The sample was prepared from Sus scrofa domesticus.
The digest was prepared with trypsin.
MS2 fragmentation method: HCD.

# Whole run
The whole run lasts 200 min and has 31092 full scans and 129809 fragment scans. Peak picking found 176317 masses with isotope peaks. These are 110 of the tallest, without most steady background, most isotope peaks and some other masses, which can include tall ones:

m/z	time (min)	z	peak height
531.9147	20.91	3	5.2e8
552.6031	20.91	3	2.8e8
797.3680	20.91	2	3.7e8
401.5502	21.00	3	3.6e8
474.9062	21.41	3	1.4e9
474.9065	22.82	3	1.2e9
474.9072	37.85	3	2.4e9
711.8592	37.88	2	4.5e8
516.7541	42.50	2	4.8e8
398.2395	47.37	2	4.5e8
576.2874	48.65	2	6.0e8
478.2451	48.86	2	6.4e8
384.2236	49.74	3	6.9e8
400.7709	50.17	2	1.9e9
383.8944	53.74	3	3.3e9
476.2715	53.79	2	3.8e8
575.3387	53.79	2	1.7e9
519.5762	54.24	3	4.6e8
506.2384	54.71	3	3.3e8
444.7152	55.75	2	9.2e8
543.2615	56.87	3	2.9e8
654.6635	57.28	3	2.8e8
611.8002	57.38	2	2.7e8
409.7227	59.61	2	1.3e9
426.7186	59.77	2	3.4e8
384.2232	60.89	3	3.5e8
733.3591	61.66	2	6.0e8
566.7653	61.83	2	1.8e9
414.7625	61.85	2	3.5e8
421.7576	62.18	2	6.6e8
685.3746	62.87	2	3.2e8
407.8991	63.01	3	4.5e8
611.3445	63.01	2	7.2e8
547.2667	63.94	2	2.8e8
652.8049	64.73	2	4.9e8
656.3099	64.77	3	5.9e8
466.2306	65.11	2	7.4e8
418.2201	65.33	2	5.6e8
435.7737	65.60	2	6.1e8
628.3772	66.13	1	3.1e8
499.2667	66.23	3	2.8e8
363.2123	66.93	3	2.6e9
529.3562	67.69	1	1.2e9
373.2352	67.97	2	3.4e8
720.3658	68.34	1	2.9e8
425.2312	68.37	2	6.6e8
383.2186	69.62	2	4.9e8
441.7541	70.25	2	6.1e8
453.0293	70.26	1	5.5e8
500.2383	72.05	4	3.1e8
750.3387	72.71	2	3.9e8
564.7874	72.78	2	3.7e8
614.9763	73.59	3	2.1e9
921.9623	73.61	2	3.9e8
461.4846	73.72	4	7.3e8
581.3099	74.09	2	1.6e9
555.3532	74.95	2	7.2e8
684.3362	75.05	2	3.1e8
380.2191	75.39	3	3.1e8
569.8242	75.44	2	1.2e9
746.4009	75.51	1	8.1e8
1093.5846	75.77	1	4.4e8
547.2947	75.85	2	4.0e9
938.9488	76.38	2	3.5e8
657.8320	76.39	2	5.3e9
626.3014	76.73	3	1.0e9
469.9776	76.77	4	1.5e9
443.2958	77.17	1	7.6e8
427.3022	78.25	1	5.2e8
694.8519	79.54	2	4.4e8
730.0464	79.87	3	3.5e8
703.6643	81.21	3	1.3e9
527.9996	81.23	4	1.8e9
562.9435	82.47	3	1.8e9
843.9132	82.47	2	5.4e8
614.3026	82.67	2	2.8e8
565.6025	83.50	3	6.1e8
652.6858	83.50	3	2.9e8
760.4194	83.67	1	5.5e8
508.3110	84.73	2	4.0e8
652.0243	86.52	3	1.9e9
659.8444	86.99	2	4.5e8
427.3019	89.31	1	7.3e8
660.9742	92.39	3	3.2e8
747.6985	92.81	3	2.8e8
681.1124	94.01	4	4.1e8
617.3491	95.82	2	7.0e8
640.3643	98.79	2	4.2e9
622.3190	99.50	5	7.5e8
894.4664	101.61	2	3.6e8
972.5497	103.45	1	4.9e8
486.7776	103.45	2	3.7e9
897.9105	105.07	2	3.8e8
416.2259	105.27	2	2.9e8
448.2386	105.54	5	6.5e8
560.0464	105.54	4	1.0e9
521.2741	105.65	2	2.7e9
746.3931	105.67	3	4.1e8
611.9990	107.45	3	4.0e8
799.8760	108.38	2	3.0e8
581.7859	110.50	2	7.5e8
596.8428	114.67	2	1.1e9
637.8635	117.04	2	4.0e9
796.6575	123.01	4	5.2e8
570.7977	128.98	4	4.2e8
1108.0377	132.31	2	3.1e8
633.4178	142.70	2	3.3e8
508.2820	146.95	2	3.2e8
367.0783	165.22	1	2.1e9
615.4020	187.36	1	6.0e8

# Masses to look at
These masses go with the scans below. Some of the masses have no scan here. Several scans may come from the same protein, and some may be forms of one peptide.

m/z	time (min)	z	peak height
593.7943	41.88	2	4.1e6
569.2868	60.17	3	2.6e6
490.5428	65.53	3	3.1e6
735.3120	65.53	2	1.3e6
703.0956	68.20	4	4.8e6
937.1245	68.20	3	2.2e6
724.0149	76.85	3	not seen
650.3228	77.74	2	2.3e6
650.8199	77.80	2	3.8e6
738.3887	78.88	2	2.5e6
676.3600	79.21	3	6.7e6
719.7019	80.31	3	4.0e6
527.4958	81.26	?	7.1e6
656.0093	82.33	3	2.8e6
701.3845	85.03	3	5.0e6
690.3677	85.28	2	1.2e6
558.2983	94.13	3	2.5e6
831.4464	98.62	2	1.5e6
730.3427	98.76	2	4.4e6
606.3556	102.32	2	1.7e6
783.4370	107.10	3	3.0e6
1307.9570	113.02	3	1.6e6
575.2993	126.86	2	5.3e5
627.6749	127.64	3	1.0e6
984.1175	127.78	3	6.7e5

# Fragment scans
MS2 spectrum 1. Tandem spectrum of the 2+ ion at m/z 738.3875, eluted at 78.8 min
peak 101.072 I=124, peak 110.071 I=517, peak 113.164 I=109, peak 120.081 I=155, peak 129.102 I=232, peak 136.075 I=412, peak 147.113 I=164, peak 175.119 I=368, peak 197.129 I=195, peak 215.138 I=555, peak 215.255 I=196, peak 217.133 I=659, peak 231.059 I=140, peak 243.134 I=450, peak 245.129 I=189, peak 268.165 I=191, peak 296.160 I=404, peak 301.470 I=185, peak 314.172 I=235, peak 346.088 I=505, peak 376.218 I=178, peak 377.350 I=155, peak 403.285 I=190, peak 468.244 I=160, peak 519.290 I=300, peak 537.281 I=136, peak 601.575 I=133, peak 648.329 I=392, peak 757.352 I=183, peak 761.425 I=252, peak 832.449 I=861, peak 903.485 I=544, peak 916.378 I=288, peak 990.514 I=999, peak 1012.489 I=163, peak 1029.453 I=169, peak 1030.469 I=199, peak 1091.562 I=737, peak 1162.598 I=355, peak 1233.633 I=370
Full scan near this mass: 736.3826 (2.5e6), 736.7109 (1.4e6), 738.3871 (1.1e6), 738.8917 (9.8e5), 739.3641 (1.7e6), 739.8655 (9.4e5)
Best hit: ELAATSAAIETATAR, confident, 99%
From: Huntingtin-interacting protein 1 (HIP1, A0A0B8RZH9)
Ion assignments: 175.12 y1, 215.14 a2, 243.13 b2, 296.16 b3-H2O, 314.17 b3, 468.24 b5-H2O, 519.29 y5, 537.28 y11-H2O^2+, 648.33 y6, 761.43 y7, 832.45 y8, 903.49 y9, 990.51 y10, 1091.56 y11, 1162.60 y12, 1233.63 y13

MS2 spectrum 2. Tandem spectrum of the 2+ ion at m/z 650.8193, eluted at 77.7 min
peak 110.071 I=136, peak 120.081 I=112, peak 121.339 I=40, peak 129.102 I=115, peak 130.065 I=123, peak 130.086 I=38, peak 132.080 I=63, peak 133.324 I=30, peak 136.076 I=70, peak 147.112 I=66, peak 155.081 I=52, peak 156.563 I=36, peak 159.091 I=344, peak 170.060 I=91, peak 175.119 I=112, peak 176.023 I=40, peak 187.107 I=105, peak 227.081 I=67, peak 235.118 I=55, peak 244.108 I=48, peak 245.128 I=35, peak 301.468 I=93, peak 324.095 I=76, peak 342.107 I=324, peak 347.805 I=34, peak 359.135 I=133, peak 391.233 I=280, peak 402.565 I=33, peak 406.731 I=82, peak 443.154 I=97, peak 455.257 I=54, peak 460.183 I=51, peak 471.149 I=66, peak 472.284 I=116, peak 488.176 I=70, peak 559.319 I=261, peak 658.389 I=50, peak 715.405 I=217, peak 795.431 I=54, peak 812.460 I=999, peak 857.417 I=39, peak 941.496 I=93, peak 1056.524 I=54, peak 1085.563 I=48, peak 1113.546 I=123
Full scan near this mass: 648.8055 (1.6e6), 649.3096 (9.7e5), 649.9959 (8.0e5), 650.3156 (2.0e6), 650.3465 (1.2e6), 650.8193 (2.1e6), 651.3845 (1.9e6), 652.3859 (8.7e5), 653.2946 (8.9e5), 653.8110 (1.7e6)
Best hit: WGDEPGVSPSIR picked at isotope +1, confident, 99%
From: LIM domain-containing protein 1 (LIMD1, A0A4X1TBM5)
Ion assignments: 155.08 internal-PG, 159.09 immonium W, 175.12 y1, 187.11 internal-VS, 244.11 b2, 359.14 b3, 406.73 y8^2+, 455.26 y4-NH3, 460.18 a4, 472.28 y4, 488.18 b4, 559.32 y5, 658.39 y6, 715.41 y7, 795.43 y8-NH3, 812.46 y8, 941.50 y9, 1056.52 y10, 1113.55 y11

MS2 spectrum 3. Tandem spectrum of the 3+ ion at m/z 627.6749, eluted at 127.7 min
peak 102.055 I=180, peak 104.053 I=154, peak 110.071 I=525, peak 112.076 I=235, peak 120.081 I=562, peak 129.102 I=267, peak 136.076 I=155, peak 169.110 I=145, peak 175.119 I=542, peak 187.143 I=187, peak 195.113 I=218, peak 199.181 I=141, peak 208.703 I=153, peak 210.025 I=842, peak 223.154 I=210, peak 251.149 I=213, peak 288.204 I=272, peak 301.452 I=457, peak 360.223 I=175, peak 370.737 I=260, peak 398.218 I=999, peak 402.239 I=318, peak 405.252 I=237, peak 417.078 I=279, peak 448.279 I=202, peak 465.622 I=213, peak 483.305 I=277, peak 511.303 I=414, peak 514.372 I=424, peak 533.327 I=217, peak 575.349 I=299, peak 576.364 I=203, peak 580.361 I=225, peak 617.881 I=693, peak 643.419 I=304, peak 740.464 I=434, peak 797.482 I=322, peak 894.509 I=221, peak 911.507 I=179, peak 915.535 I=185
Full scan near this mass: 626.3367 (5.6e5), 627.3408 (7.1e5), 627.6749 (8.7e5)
Best hit: FLHIPTMENGPELILR picked at isotope +1, confident, 98%
From: Branched-chain-amino-acid aminotransferase, mitochondrial (BCAT2, A0A8D1P2D0)
Ion assignments: 102.06 immonium E, 104.05 immonium M, 110.07 immonium H, 120.08 immonium F, 175.12 y1, 223.15 internal-LH-CO, 251.15 internal-LH, 288.20 y2, 370.74 y6^2+, 398.22 b3, 483.31 a4, 511.30 b4, 514.37 y4, 643.42 y5, 740.46 y6, 797.48 y7, 894.51 y8-NH3

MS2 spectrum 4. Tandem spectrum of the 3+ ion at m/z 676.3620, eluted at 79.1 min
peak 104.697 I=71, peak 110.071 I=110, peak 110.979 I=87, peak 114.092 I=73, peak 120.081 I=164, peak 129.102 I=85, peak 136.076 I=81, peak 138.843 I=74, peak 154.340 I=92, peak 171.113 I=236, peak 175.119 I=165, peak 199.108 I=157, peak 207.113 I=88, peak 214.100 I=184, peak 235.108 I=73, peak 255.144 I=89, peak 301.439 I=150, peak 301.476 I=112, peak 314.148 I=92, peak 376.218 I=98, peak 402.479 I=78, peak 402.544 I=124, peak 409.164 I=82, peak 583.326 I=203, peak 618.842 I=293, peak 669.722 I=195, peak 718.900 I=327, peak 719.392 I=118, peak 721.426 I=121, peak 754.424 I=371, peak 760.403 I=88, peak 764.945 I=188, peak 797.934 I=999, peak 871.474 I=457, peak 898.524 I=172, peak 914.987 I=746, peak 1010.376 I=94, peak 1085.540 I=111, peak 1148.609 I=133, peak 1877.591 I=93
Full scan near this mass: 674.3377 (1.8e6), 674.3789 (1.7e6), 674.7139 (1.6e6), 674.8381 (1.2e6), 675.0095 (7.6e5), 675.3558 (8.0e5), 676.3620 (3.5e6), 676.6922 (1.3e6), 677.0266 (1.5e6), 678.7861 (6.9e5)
Best hit: TPSFSASLAPSRPSQGALPR, fairly confident, 90%
From: LIM domain-containing protein 1 (LIMD1, A0A4X1TBM5)
Ion assignments: 120.08 immonium F, 171.11 a2, 175.12 y1, 199.11 b2, 207.11 internal-SF-CO, 235.11 internal-SF, 255.14 y2-NH3, 583.33 y11^2+, 618.84 y12^2+, 718.90 y14^2+, 754.42 y15^2+, 797.93 y16^2+, 871.47 y17^2+, 914.99 y18^2+, 1148.61 y11-NH3

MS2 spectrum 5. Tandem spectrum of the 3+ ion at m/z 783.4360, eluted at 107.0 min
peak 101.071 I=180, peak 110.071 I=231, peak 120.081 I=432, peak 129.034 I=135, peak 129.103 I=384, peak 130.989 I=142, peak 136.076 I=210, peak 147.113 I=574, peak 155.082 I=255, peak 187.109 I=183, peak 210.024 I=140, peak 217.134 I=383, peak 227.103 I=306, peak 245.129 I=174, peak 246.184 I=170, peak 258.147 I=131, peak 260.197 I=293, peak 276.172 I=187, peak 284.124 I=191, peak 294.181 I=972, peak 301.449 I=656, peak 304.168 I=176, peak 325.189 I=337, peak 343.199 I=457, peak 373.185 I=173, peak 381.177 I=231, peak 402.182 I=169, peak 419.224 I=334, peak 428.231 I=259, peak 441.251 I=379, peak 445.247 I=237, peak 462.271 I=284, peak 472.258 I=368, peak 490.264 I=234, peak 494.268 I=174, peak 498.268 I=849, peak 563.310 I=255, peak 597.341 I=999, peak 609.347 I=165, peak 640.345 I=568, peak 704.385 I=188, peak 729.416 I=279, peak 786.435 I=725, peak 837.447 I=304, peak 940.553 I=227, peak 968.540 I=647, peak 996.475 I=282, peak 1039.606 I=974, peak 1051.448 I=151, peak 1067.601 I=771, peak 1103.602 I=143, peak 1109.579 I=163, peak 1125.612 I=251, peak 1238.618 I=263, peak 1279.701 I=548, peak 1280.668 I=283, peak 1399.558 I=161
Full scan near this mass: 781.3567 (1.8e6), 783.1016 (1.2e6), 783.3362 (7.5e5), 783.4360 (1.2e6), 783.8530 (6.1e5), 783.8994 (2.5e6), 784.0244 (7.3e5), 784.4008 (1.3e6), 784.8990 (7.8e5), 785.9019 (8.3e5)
Best hit: VRLPC[+57.0215]QTLVPGPELGPTAAELK picked at isotope +2, fairly confident, 90%
From: LIM domain-containing protein 1 (LIMD1, A0A4X1TBM5)
Ion assignments: 101.07 immonium Q, 120.08 b2-NH3^2+, 129.10 y1-H2O, 147.11 y1, 260.20 y2, 284.12 internal-GPE, 325.19 internal-QTL-H2O, 343.20 internal-QTL, 381.18 internal-PGPE, 419.22 b7-H2O^2+, 428.23 b7^2+, 441.25 y9-H2O^2+, 563.31 y11^2+, 640.35 y13^2+, 729.42 y7, 786.44 y8, 837.45 b7-H2O, 968.54 b8, 1039.61 a9, 1067.60 b9, 1125.61 y11, 1279.70 y13

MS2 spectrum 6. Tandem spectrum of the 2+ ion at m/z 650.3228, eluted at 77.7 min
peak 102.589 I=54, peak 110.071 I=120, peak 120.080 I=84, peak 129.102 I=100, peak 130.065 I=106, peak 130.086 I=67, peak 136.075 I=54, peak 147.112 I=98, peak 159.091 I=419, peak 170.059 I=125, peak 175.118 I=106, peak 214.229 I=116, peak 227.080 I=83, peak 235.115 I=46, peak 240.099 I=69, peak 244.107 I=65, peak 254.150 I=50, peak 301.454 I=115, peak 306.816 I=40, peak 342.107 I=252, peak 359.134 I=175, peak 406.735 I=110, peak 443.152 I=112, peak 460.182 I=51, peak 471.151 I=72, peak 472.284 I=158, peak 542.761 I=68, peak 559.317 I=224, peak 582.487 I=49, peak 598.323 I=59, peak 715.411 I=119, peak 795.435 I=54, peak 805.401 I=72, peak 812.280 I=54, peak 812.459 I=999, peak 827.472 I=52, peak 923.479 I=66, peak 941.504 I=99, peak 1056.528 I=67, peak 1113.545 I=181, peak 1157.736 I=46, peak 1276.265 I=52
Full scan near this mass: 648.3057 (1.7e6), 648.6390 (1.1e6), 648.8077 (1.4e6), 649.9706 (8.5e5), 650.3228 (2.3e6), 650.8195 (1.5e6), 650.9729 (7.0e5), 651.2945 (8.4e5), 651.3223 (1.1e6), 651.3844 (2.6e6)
Best hit: WGDEPGVSPSIR, confident, 99%
From: LIM domain-containing protein 1 (LIMD1, A0A4X1TBM5)
Ion assignments: 159.09 immonium W, 175.12 y1, 244.11 b2, 254.15 internal-PGV, 359.13 b3, 406.74 y8^2+, 472.28 y4, 559.32 y5, 715.41 y7, 795.44 y8-NH3, 812.46 y8, 941.50 y9, 1056.53 y10, 1113.55 y11

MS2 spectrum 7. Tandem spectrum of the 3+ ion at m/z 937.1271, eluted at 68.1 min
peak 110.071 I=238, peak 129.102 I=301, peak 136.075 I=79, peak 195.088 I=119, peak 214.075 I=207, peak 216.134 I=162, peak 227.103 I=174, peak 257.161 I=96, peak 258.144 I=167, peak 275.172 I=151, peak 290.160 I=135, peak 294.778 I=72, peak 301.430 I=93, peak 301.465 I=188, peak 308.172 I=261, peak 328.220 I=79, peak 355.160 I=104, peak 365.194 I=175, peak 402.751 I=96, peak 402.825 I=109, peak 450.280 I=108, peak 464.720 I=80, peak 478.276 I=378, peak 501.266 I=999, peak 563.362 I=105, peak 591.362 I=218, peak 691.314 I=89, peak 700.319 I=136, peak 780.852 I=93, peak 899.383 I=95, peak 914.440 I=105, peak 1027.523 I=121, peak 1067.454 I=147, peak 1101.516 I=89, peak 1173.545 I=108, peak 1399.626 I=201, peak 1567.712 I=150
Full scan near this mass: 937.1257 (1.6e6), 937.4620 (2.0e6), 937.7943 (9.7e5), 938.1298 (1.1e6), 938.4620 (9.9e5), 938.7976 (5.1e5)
Best hit: LGHGLLSGEYSKPAPESGDGEQVPEQK, fairly confident, 90%
From: Ubiquitin carboxyl-terminal hydrolase (A0A480ITH0)
Ion assignments: 110.07 immonium H, 129.10 y1-H2O, 136.08 immonium Y, 195.09 internal-GH, 216.13 internal-SK, 227.10 internal-PE, 257.16 y2-H2O, 258.14 y2-NH3, 275.17 y2, 290.16 b3-H2O, 308.17 b3, 355.16 internal-PEQ, 365.19 b4, 450.28 a5, 478.28 b5, 501.27 y4, 591.36 b6, 691.31 y13-H2O^2+, 700.32 y13^2+, 1027.52 b10, 1173.55 y11, 1399.63 y13, 1567.71 y15

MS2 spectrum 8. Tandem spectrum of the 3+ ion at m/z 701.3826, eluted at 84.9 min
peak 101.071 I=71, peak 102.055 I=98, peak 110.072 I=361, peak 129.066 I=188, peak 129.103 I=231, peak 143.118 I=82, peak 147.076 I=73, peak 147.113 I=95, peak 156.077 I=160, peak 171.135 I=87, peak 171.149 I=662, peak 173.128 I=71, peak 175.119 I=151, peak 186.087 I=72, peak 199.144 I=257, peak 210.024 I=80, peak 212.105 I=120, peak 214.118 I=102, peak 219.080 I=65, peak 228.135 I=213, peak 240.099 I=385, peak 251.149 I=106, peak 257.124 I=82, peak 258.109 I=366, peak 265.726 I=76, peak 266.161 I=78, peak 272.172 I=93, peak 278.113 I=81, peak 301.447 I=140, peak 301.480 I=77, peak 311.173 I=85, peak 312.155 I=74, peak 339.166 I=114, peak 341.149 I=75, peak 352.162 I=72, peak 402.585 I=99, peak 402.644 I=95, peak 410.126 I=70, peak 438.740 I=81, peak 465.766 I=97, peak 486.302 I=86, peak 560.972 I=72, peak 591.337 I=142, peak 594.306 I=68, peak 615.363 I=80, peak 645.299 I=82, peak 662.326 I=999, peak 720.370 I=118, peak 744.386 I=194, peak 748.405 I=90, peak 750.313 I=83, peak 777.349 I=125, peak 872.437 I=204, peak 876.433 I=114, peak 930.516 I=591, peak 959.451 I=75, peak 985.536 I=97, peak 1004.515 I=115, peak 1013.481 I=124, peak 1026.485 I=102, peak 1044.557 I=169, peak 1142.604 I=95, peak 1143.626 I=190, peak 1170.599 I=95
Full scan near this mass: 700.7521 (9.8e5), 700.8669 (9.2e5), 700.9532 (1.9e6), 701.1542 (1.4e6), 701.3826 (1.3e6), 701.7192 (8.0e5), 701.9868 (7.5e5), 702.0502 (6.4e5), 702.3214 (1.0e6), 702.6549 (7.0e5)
Best hit: IHLQQQQQLLQEETLPR, confident, 99%
From: LIM domain-containing protein 1 (LIMD1, A0A4X1TBM5)
Ion assignments: 101.07 immonium Q, 102.06 immonium E, 110.07 immonium H, 175.12 y1, 251.15 b2, 272.17 y2, 438.74 b7^2+, 486.30 y4, 744.39 y6, 748.41 b6, 872.44 y7, 985.54 y8, 1004.52 b8

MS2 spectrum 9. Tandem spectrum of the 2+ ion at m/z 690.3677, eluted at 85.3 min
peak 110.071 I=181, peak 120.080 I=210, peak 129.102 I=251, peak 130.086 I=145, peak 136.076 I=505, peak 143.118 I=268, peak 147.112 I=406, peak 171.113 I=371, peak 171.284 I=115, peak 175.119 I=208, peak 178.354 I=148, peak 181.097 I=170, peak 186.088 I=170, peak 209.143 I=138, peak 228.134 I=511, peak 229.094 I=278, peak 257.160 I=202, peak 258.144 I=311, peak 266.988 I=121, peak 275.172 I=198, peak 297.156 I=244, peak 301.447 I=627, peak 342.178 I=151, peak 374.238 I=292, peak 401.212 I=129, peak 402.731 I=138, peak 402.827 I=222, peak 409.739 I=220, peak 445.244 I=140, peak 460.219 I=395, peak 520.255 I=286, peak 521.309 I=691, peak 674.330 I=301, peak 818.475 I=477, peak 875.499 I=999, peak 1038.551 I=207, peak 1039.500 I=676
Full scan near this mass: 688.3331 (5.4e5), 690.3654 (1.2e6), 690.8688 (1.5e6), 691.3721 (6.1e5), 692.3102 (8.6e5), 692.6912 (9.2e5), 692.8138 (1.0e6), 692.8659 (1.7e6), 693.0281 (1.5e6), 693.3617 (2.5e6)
Best hit: IGGNYGPTVFVQK, confident, 99%
From: Branched-chain-amino-acid aminotransferase, mitochondrial (BCAT2, A0A8D1P2D0)
Ion assignments: 120.08 immonium F, 129.10 y1-H2O, 130.09 y1-NH3, 136.08 immonium Y, 143.12 a2, 147.11 y1, 171.11 b2, 228.13 b3, 229.09 internal-GGN, 257.16 y2-H2O, 258.14 y2-NH3, 275.17 y2, 342.18 b4, 374.24 y3, 409.74 y7^2+, 445.24 internal-PTVF, 521.31 y4, 818.48 y7, 875.50 y8, 1038.55 y9

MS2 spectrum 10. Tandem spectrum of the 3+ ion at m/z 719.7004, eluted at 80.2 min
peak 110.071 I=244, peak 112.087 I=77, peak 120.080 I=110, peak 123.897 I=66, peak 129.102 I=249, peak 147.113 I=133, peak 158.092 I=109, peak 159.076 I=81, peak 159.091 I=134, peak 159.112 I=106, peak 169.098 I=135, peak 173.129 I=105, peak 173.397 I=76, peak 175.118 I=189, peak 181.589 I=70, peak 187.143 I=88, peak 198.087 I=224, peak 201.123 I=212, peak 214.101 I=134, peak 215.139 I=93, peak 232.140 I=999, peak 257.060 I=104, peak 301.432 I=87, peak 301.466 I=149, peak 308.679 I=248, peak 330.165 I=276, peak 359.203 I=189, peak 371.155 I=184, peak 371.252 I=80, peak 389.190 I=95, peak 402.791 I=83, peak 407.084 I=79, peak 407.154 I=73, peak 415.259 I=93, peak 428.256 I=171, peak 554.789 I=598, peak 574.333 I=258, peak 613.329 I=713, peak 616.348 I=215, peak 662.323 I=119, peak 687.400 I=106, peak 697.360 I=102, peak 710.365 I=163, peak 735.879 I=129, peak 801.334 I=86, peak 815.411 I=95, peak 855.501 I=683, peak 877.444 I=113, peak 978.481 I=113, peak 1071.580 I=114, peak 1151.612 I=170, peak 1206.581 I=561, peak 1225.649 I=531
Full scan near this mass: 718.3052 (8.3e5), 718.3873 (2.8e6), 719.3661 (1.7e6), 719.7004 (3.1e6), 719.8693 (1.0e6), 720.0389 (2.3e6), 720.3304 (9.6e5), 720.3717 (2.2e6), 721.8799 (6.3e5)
Best hit: LSVGSGWSGTPGSEPALSKPSR, fairly confident, 90%
From: LIM domain-containing protein 1 (LIMD1, A0A4X1TBM5)
Ion assignments: 112.09 immonium R-NH3, 158.09 y1-NH3, 159.09 immonium W, 173.13 a2, 175.12 y1, 201.12 b2, 359.20 y3, 371.16 internal-PGSE, 428.26 y8^2+, 574.33 y5, 613.33 y12^2+, 735.88 y15^2+, 855.50 y8, 1071.58 y10, 1225.65 y12

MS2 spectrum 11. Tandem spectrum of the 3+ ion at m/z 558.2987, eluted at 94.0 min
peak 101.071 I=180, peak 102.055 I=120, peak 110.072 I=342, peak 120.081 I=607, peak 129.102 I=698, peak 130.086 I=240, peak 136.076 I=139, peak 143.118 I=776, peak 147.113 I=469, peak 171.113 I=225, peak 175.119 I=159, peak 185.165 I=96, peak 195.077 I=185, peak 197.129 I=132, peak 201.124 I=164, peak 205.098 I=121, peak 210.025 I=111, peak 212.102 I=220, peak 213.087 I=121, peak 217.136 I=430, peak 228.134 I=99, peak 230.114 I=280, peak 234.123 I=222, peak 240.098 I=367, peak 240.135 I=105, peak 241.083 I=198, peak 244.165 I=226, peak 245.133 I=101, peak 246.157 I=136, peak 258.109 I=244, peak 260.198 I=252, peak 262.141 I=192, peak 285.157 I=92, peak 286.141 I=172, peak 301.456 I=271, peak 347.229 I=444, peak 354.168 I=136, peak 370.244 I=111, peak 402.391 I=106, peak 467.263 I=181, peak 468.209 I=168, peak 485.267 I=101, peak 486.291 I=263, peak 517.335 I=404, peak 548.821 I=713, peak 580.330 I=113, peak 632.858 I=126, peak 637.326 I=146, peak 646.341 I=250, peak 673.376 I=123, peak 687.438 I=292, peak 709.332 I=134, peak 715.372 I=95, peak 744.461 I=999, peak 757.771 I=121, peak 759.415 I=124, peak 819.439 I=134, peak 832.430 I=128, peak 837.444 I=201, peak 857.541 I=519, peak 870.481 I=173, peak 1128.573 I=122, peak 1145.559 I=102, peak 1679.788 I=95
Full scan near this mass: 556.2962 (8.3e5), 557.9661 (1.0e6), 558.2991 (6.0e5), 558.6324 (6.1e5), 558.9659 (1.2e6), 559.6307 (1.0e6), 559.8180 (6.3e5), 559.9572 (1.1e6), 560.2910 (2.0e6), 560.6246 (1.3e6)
Best hit: GLDIKQEELGDLVDK picked at isotope +1, confident, 99%
From: Huntingtin-interacting protein 1 (HIP1, A0A0B8RZH9)
Ion assignments: 101.07 immonium Q, 102.06 immonium E, 129.10 y1-H2O, 130.09 y1-NH3, 143.12 a2, 147.11 y1, 171.11 b2, 262.14 y2, 286.14 b3, 637.33 y11^2+, 646.34 y6, 759.42 y7, 1145.56 y10

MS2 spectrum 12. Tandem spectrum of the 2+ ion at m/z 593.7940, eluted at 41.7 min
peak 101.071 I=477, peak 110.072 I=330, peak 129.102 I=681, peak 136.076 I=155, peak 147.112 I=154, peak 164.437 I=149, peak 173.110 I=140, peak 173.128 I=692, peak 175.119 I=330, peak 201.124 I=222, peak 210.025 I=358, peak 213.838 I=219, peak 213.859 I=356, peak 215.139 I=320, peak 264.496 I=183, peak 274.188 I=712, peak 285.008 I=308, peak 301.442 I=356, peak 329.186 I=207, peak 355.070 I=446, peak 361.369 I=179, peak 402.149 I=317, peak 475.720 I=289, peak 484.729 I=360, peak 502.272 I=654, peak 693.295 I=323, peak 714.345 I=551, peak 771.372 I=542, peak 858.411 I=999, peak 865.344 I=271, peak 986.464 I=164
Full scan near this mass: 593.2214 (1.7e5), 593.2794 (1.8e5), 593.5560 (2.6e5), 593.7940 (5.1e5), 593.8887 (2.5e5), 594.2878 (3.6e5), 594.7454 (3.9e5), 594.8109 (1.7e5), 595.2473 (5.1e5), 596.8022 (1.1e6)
Best hit: SLQSGPDGGVGGR, confident, 99%
From: LIM domain-containing protein 1 (LIMD1, A0A4X1TBM5)
Ion assignments: 101.07 immonium Q, 173.13 a2, 175.12 y1, 201.12 b2, 329.19 b3, 484.73 y11-H2O^2+, 502.27 y6, 714.35 y8, 771.37 y9, 858.41 y10, 986.46 y11

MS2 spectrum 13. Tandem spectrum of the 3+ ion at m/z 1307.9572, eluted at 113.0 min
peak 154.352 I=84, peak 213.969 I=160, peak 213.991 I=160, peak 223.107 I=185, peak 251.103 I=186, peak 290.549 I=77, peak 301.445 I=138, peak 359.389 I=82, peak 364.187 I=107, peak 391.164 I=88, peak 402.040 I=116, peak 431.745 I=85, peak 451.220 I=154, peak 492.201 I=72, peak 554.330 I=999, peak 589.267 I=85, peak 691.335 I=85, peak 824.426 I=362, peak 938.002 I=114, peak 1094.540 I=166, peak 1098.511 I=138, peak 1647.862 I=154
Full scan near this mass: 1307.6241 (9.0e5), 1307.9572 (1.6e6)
Best hit: SYLSSSAPSSSTASMDNMQLGAVPGLGPKPAC[+57.0215]TDPGVGPK picked at isotope +2, tentative, 55%
From: LIM domain-containing protein 1 (LIMD1, A0A4X1TBM5), if the peptide is right
Ion assignments: 223.11 a2, 251.10 b2, 364.19 b3, 391.16 internal-TASM, 451.22 b4, 554.33 y6, 824.43 y17^2+, 938.00 y20^2+, 1098.51 y11, 1647.86 y17

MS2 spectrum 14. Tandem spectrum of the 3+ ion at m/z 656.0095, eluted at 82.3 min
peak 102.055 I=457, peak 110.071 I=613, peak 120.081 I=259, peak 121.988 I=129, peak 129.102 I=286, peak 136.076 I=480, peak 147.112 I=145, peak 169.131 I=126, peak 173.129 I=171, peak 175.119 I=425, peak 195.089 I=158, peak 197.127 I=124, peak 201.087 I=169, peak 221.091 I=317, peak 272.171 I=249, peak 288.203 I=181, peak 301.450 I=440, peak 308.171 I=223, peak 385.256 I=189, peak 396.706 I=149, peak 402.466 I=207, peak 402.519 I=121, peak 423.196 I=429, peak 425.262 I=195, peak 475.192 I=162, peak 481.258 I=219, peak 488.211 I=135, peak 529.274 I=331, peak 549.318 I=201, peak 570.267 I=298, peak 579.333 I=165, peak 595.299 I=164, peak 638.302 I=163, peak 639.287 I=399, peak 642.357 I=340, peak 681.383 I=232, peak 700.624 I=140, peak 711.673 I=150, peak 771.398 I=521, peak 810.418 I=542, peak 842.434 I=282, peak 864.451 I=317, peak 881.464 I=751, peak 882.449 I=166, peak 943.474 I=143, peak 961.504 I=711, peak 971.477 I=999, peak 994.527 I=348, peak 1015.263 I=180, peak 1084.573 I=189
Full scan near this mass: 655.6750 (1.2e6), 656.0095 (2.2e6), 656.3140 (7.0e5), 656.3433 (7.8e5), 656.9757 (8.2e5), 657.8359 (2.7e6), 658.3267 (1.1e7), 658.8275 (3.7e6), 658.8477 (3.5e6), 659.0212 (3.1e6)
Best hit: GRVSELEAELAEQQHLR picked at isotope +1, confident, 99%
From: Huntingtin-interacting protein 1 (HIP1, A0A0B8RZH9)
Ion assignments: 102.06 immonium E, 110.07 immonium H, 175.12 y1, 201.09 internal-EA, 288.20 y2, 396.71 y6-H2O^2+, 425.26 y3, 529.27 b5, 642.36 b6, 681.38 y5, 771.40 b7, 810.42 y6, 842.43 b8, 881.46 y7, 971.48 b9, 994.53 y8, 1084.57 b10

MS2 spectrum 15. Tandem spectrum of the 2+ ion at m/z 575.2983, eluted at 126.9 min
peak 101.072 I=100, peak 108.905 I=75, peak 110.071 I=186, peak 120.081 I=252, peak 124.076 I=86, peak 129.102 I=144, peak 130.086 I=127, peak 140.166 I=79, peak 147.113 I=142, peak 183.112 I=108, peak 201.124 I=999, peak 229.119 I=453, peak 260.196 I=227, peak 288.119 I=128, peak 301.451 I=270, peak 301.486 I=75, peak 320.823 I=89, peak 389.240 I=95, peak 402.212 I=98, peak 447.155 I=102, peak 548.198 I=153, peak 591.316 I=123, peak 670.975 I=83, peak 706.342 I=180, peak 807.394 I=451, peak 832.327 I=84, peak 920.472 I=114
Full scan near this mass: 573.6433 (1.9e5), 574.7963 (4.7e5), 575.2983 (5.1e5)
Best hit: DLITDAMEIK picked at isotope +1, confident, 99%
From: non-specific serine/threonine protein kinase (STK3, A0A287AUI9)
Ion assignments: 129.10 y1-H2O, 130.09 y1-NH3, 147.11 y1, 201.12 a2, 229.12 b2, 260.20 y2, 288.12 internal-TDA, 389.24 y3, 447.16 internal-DAME, 591.32 y5, 706.34 y6, 807.39 y7, 920.47 y8

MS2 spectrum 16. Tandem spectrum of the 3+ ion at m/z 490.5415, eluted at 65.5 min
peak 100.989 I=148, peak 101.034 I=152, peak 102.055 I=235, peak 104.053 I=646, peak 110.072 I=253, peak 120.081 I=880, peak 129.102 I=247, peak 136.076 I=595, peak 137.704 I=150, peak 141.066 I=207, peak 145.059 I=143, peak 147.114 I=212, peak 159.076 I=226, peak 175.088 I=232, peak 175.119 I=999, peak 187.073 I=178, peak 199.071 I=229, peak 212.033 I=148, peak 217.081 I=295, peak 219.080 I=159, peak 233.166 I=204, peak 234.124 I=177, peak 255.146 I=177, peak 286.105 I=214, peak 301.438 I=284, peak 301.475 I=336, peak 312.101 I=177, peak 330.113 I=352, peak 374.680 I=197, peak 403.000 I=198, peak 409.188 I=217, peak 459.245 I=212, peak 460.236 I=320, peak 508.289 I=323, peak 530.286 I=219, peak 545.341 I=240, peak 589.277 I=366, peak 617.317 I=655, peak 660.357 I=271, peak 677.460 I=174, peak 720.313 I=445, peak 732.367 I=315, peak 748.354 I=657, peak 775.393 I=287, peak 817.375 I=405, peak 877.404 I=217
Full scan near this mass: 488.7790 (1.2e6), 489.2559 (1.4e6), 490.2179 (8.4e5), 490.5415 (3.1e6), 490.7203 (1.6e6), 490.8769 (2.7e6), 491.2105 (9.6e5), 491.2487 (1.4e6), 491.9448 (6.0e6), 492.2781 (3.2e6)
Best hit: ESMASSEMSAFHR, confident, 99%
From: LIM domain-containing protein 1 (LIMD1, A0A4X1TBM5)
Ion assignments: 102.06 a1, 104.05 immonium M, 110.07 immonium H, 120.08 immonium F, 141.07 internal-AS-H2O, 159.08 internal-AS, 175.12 y1, 199.07 b2-H2O, 217.08 b2, 219.08 internal-SM, 330.11 b3-H2O, 374.68 y6^2+, 459.25 y3, 530.29 y4, 617.32 y5, 748.35 y6, 877.40 y7

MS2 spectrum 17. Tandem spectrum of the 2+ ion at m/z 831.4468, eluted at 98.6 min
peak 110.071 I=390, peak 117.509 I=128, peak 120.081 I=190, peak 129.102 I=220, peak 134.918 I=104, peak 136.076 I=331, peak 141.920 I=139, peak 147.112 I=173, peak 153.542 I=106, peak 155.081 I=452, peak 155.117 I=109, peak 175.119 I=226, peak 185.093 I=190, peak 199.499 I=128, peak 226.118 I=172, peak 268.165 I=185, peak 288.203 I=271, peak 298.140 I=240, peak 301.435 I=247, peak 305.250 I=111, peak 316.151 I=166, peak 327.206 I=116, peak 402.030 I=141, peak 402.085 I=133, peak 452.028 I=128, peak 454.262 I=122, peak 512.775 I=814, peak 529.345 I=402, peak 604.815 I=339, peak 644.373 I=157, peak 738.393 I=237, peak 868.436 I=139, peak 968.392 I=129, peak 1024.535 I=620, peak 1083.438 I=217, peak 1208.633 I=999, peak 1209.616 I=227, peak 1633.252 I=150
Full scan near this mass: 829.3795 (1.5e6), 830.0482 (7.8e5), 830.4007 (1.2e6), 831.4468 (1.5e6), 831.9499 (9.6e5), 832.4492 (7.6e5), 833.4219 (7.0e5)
Best hit: VSPGLPSPGPEN[+0.9840]GALLR, fairly confident, 90%
From: LIM domain-containing protein 1 (LIMD1, A0A4X1TBM5)
Ion assignments: 155.08 internal-PG, 175.12 y1, 185.09 internal-SP, 268.17 internal-PGL, 288.20 y2, 454.26 b5, 512.78 y10^2+, 529.35 y5, 604.82 y12^2+, 644.37 y6, 738.39 y15^2+, 1024.54 y10, 1208.63 y12

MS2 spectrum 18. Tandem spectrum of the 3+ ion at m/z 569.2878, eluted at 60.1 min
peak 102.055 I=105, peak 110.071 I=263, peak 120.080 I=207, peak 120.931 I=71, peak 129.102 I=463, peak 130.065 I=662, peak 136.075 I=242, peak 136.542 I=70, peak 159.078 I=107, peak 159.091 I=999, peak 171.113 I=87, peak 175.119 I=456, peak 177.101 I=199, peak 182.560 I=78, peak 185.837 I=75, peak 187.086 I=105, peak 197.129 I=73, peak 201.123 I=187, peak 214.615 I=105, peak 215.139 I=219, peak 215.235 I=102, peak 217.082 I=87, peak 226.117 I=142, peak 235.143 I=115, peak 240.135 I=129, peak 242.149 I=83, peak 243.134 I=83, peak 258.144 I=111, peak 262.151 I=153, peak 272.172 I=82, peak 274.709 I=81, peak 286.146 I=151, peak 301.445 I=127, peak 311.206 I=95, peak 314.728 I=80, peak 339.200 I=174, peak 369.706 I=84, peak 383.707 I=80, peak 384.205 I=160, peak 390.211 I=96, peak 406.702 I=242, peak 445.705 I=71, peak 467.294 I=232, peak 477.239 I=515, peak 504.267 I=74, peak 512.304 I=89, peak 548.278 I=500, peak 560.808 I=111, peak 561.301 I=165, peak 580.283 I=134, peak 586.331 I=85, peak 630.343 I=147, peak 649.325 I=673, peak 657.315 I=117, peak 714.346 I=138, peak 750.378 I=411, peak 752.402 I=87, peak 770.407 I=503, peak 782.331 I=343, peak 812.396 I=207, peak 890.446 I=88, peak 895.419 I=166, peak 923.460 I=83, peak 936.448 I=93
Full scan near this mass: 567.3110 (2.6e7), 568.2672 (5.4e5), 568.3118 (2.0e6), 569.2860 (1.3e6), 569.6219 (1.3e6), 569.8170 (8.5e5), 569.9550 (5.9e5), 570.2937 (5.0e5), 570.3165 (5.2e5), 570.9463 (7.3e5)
Best hit: SSEKPAGLWTTASSQR, confident, 99%
From: LIM domain-containing protein 1 (LIMD1, A0A4X1TBM5)
Ion assignments: 102.06 immonium E, 159.09 immonium W, 175.12 y1, 226.12 internal-PAG, 242.15 internal-AGL, 286.15 y2-NH3, 339.20 internal-PAGL, 390.21 y3, 477.24 y4, 548.28 y5, 649.33 y6, 657.32 b7, 750.38 y7, 752.40 b8-H2O, 770.41 b8, 936.45 y8

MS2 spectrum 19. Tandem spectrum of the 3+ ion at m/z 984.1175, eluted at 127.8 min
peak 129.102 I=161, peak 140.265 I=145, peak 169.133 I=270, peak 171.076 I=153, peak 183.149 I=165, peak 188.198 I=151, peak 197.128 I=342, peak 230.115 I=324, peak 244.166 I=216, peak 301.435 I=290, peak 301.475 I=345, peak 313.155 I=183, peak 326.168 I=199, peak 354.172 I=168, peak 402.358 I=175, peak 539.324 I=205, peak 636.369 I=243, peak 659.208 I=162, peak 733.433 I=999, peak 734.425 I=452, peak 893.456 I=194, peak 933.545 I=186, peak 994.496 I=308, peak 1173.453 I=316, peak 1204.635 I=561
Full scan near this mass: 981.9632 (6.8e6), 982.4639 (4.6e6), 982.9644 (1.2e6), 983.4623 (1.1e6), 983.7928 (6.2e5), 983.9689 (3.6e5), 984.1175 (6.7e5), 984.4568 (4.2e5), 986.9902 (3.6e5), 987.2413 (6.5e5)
Best hit: no reliable match

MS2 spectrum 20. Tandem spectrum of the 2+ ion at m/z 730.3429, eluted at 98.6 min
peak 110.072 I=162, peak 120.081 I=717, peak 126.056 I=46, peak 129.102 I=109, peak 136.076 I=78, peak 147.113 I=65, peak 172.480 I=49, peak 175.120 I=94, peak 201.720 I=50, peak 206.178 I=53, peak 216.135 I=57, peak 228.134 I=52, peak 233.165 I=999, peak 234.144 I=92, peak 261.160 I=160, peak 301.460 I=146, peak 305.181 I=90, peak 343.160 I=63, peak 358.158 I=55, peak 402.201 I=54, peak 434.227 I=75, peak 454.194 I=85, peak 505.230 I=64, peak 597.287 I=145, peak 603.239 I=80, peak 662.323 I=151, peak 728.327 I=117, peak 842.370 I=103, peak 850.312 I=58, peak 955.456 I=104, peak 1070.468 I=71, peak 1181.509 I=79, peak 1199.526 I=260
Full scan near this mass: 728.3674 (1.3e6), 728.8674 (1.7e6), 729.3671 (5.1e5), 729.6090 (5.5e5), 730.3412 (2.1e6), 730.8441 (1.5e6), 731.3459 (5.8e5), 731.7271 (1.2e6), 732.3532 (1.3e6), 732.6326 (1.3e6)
Best hit: FIEDLNMYEASK, confident, 99%
From: LIM domain-containing protein 1 (LIMD1, A0A4X1TBM5)
Ion assignments: 120.08 immonium F, 129.10 y1-H2O, 136.08 immonium Y, 147.11 y1, 216.14 y2-H2O, 228.13 internal-LN, 233.17 a2, 234.14 y2, 261.16 b2, 305.18 y3, 343.16 internal-DLN, 358.16 internal-IED, 434.23 y4, 505.23 b4, 597.29 y5, 728.33 y6, 842.37 y7, 955.46 y8, 1181.51 y10-H2O, 1199.53 y10

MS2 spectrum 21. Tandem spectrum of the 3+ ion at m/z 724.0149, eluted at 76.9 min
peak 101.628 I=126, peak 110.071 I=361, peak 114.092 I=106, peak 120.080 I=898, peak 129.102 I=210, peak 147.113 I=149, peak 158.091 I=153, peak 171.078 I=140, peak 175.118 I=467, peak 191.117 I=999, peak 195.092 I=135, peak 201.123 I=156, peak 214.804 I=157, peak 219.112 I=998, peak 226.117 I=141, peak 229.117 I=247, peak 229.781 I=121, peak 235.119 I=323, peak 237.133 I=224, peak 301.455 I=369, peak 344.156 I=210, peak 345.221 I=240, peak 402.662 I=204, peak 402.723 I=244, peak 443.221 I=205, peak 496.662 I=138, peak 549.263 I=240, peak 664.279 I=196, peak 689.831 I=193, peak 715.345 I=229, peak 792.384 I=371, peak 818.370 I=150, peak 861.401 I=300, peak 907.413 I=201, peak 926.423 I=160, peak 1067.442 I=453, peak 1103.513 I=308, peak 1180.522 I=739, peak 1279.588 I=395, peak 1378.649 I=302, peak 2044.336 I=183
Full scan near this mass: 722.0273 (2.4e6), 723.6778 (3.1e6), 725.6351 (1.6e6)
Best hit: AFVESGAQVVIC[+57.0215]DKDESTGR picked at isotope +2, fairly confident, 95%
From: Branched-chain-amino-acid aminotransferase, mitochondrial (BCAT2, A0A8D1P2D0)
Ion assignments: 120.08 immonium F, 158.09 y1-NH3, 175.12 y1, 191.12 a2, 201.12 internal-VE-CO, 219.11 b2, 229.12 internal-VE, 344.16 internal-SGAQ, 549.26 y5, 664.28 y6, 689.83 y12^2+, 792.38 y7, 861.40 y16^2+, 907.41 y8, 1067.44 y9, 1180.52 y10, 1279.59 y11, 1378.65 y12

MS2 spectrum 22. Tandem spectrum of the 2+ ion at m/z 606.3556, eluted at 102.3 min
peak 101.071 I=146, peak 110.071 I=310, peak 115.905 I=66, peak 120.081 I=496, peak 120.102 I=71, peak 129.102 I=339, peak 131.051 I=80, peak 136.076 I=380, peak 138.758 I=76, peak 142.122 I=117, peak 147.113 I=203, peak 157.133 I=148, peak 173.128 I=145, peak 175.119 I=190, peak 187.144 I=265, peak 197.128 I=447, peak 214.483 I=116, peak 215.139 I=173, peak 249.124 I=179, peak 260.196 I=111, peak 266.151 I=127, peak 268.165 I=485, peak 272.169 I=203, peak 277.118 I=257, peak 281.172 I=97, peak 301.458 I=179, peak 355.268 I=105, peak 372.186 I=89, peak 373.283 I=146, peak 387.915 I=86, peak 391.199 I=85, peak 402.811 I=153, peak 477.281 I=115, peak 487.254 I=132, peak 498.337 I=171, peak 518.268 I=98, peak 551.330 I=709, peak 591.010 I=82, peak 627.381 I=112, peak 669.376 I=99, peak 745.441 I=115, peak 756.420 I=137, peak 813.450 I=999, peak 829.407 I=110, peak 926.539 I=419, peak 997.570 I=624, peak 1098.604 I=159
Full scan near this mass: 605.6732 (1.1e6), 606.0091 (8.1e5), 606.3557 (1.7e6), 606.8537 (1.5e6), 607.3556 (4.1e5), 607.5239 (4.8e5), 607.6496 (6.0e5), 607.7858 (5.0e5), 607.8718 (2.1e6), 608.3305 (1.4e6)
Best hit: ITAIGEELLPR, confident, 99%
From: Huntingtin-interacting protein 1 (HIP1, A0A0B8RZH9)
Ion assignments: 175.12 y1, 187.14 a2, 197.13 b2-H2O, 215.14 b2, 268.17 b3-H2O, 272.17 y2, 498.34 y4, 627.38 y5, 756.42 y6, 813.45 y7, 926.54 y8, 997.57 y9, 1098.60 y10

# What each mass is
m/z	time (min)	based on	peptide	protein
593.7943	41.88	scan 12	SLQSGPDGGVGGR	LIMD1
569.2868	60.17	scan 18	SSEKPAGLWTTASSQR	LIMD1
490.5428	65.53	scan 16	ESMASSEMSAFHR	LIMD1
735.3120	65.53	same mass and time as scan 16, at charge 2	ESMASSEMSAFHR	LIMD1
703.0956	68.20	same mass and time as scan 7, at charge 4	LGHGLLSGEYSKPAPESGDGEQVPEQK	Ubiquitin carboxyl-terminal hydrolase (A0A480ITH0)
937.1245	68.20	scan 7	LGHGLLSGEYSKPAPESGDGEQVPEQK	Ubiquitin carboxyl-terminal hydrolase (A0A480ITH0)
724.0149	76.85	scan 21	AFVESGAQVVIC[+57.0215]DKDESTGR picked at isotope +2	BCAT2
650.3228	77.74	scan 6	WGDEPGVSPSIR	LIMD1
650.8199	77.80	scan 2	WGDEPGVSPSIR picked at isotope +1	LIMD1
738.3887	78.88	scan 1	ELAATSAAIETATAR	HIP1
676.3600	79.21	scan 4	TPSFSASLAPSRPSQGALPR	LIMD1
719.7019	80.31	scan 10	LSVGSGWSGTPGSEPALSKPSR	LIMD1
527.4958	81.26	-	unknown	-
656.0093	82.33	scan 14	GRVSELEAELAEQQHLR picked at isotope +1	HIP1
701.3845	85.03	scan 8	IHLQQQQQLLQEETLPR	LIMD1
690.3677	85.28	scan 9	IGGNYGPTVFVQK	BCAT2
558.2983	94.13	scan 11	GLDIKQEELGDLVDK picked at isotope +1	HIP1
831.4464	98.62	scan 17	VSPGLPSPGPEN[+0.9840]GALLR	LIMD1
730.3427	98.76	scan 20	FIEDLNMYEASK	LIMD1
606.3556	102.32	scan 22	ITAIGEELLPR	HIP1
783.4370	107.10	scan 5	VRLPC[+57.0215]QTLVPGPELGPTAAELK picked at isotope +2	LIMD1
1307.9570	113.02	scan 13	SYLSSSAPSSSTASMDNMQLGAVPGLGPKPAC[+57.0215]TDPGVGPK picked at isotope +2 (uncertain)	LIMD1, if the peptide is right
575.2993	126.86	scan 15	DLITDAMEIK picked at isotope +1	STK3
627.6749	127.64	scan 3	FLHIPTMENGPELILR picked at isotope +1	BCAT2
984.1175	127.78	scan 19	unknown	-

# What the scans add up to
- Scans 1, 11, 14 and 22: 4 peptides of Huntingtin-interacting protein 1 (HIP1, A0A0B8RZH9). These scans cover residues 380-396 and 733-773 of its 1010 residues.
- Scans 2, 4, 5, 6, 8, 10, 12, 16, 17, 18 and 20: 10 peptides of LIM domain-containing protein 1 (LIMD1, A0A4X1TBM5). These scans cover residues 14-25, 55-71, 152-164, 190-223, 238-283, 289-308 and 422-443 of its 671 residues. Scan 13 may belong here too.
- Scans 3, 9 and 21: 3 peptides of Branched-chain-amino-acid aminotransferase, mitochondrial (BCAT2, A0A8D1P2D0). These scans cover residues 28-47, 436-448 and 562-577 of its 598 residues.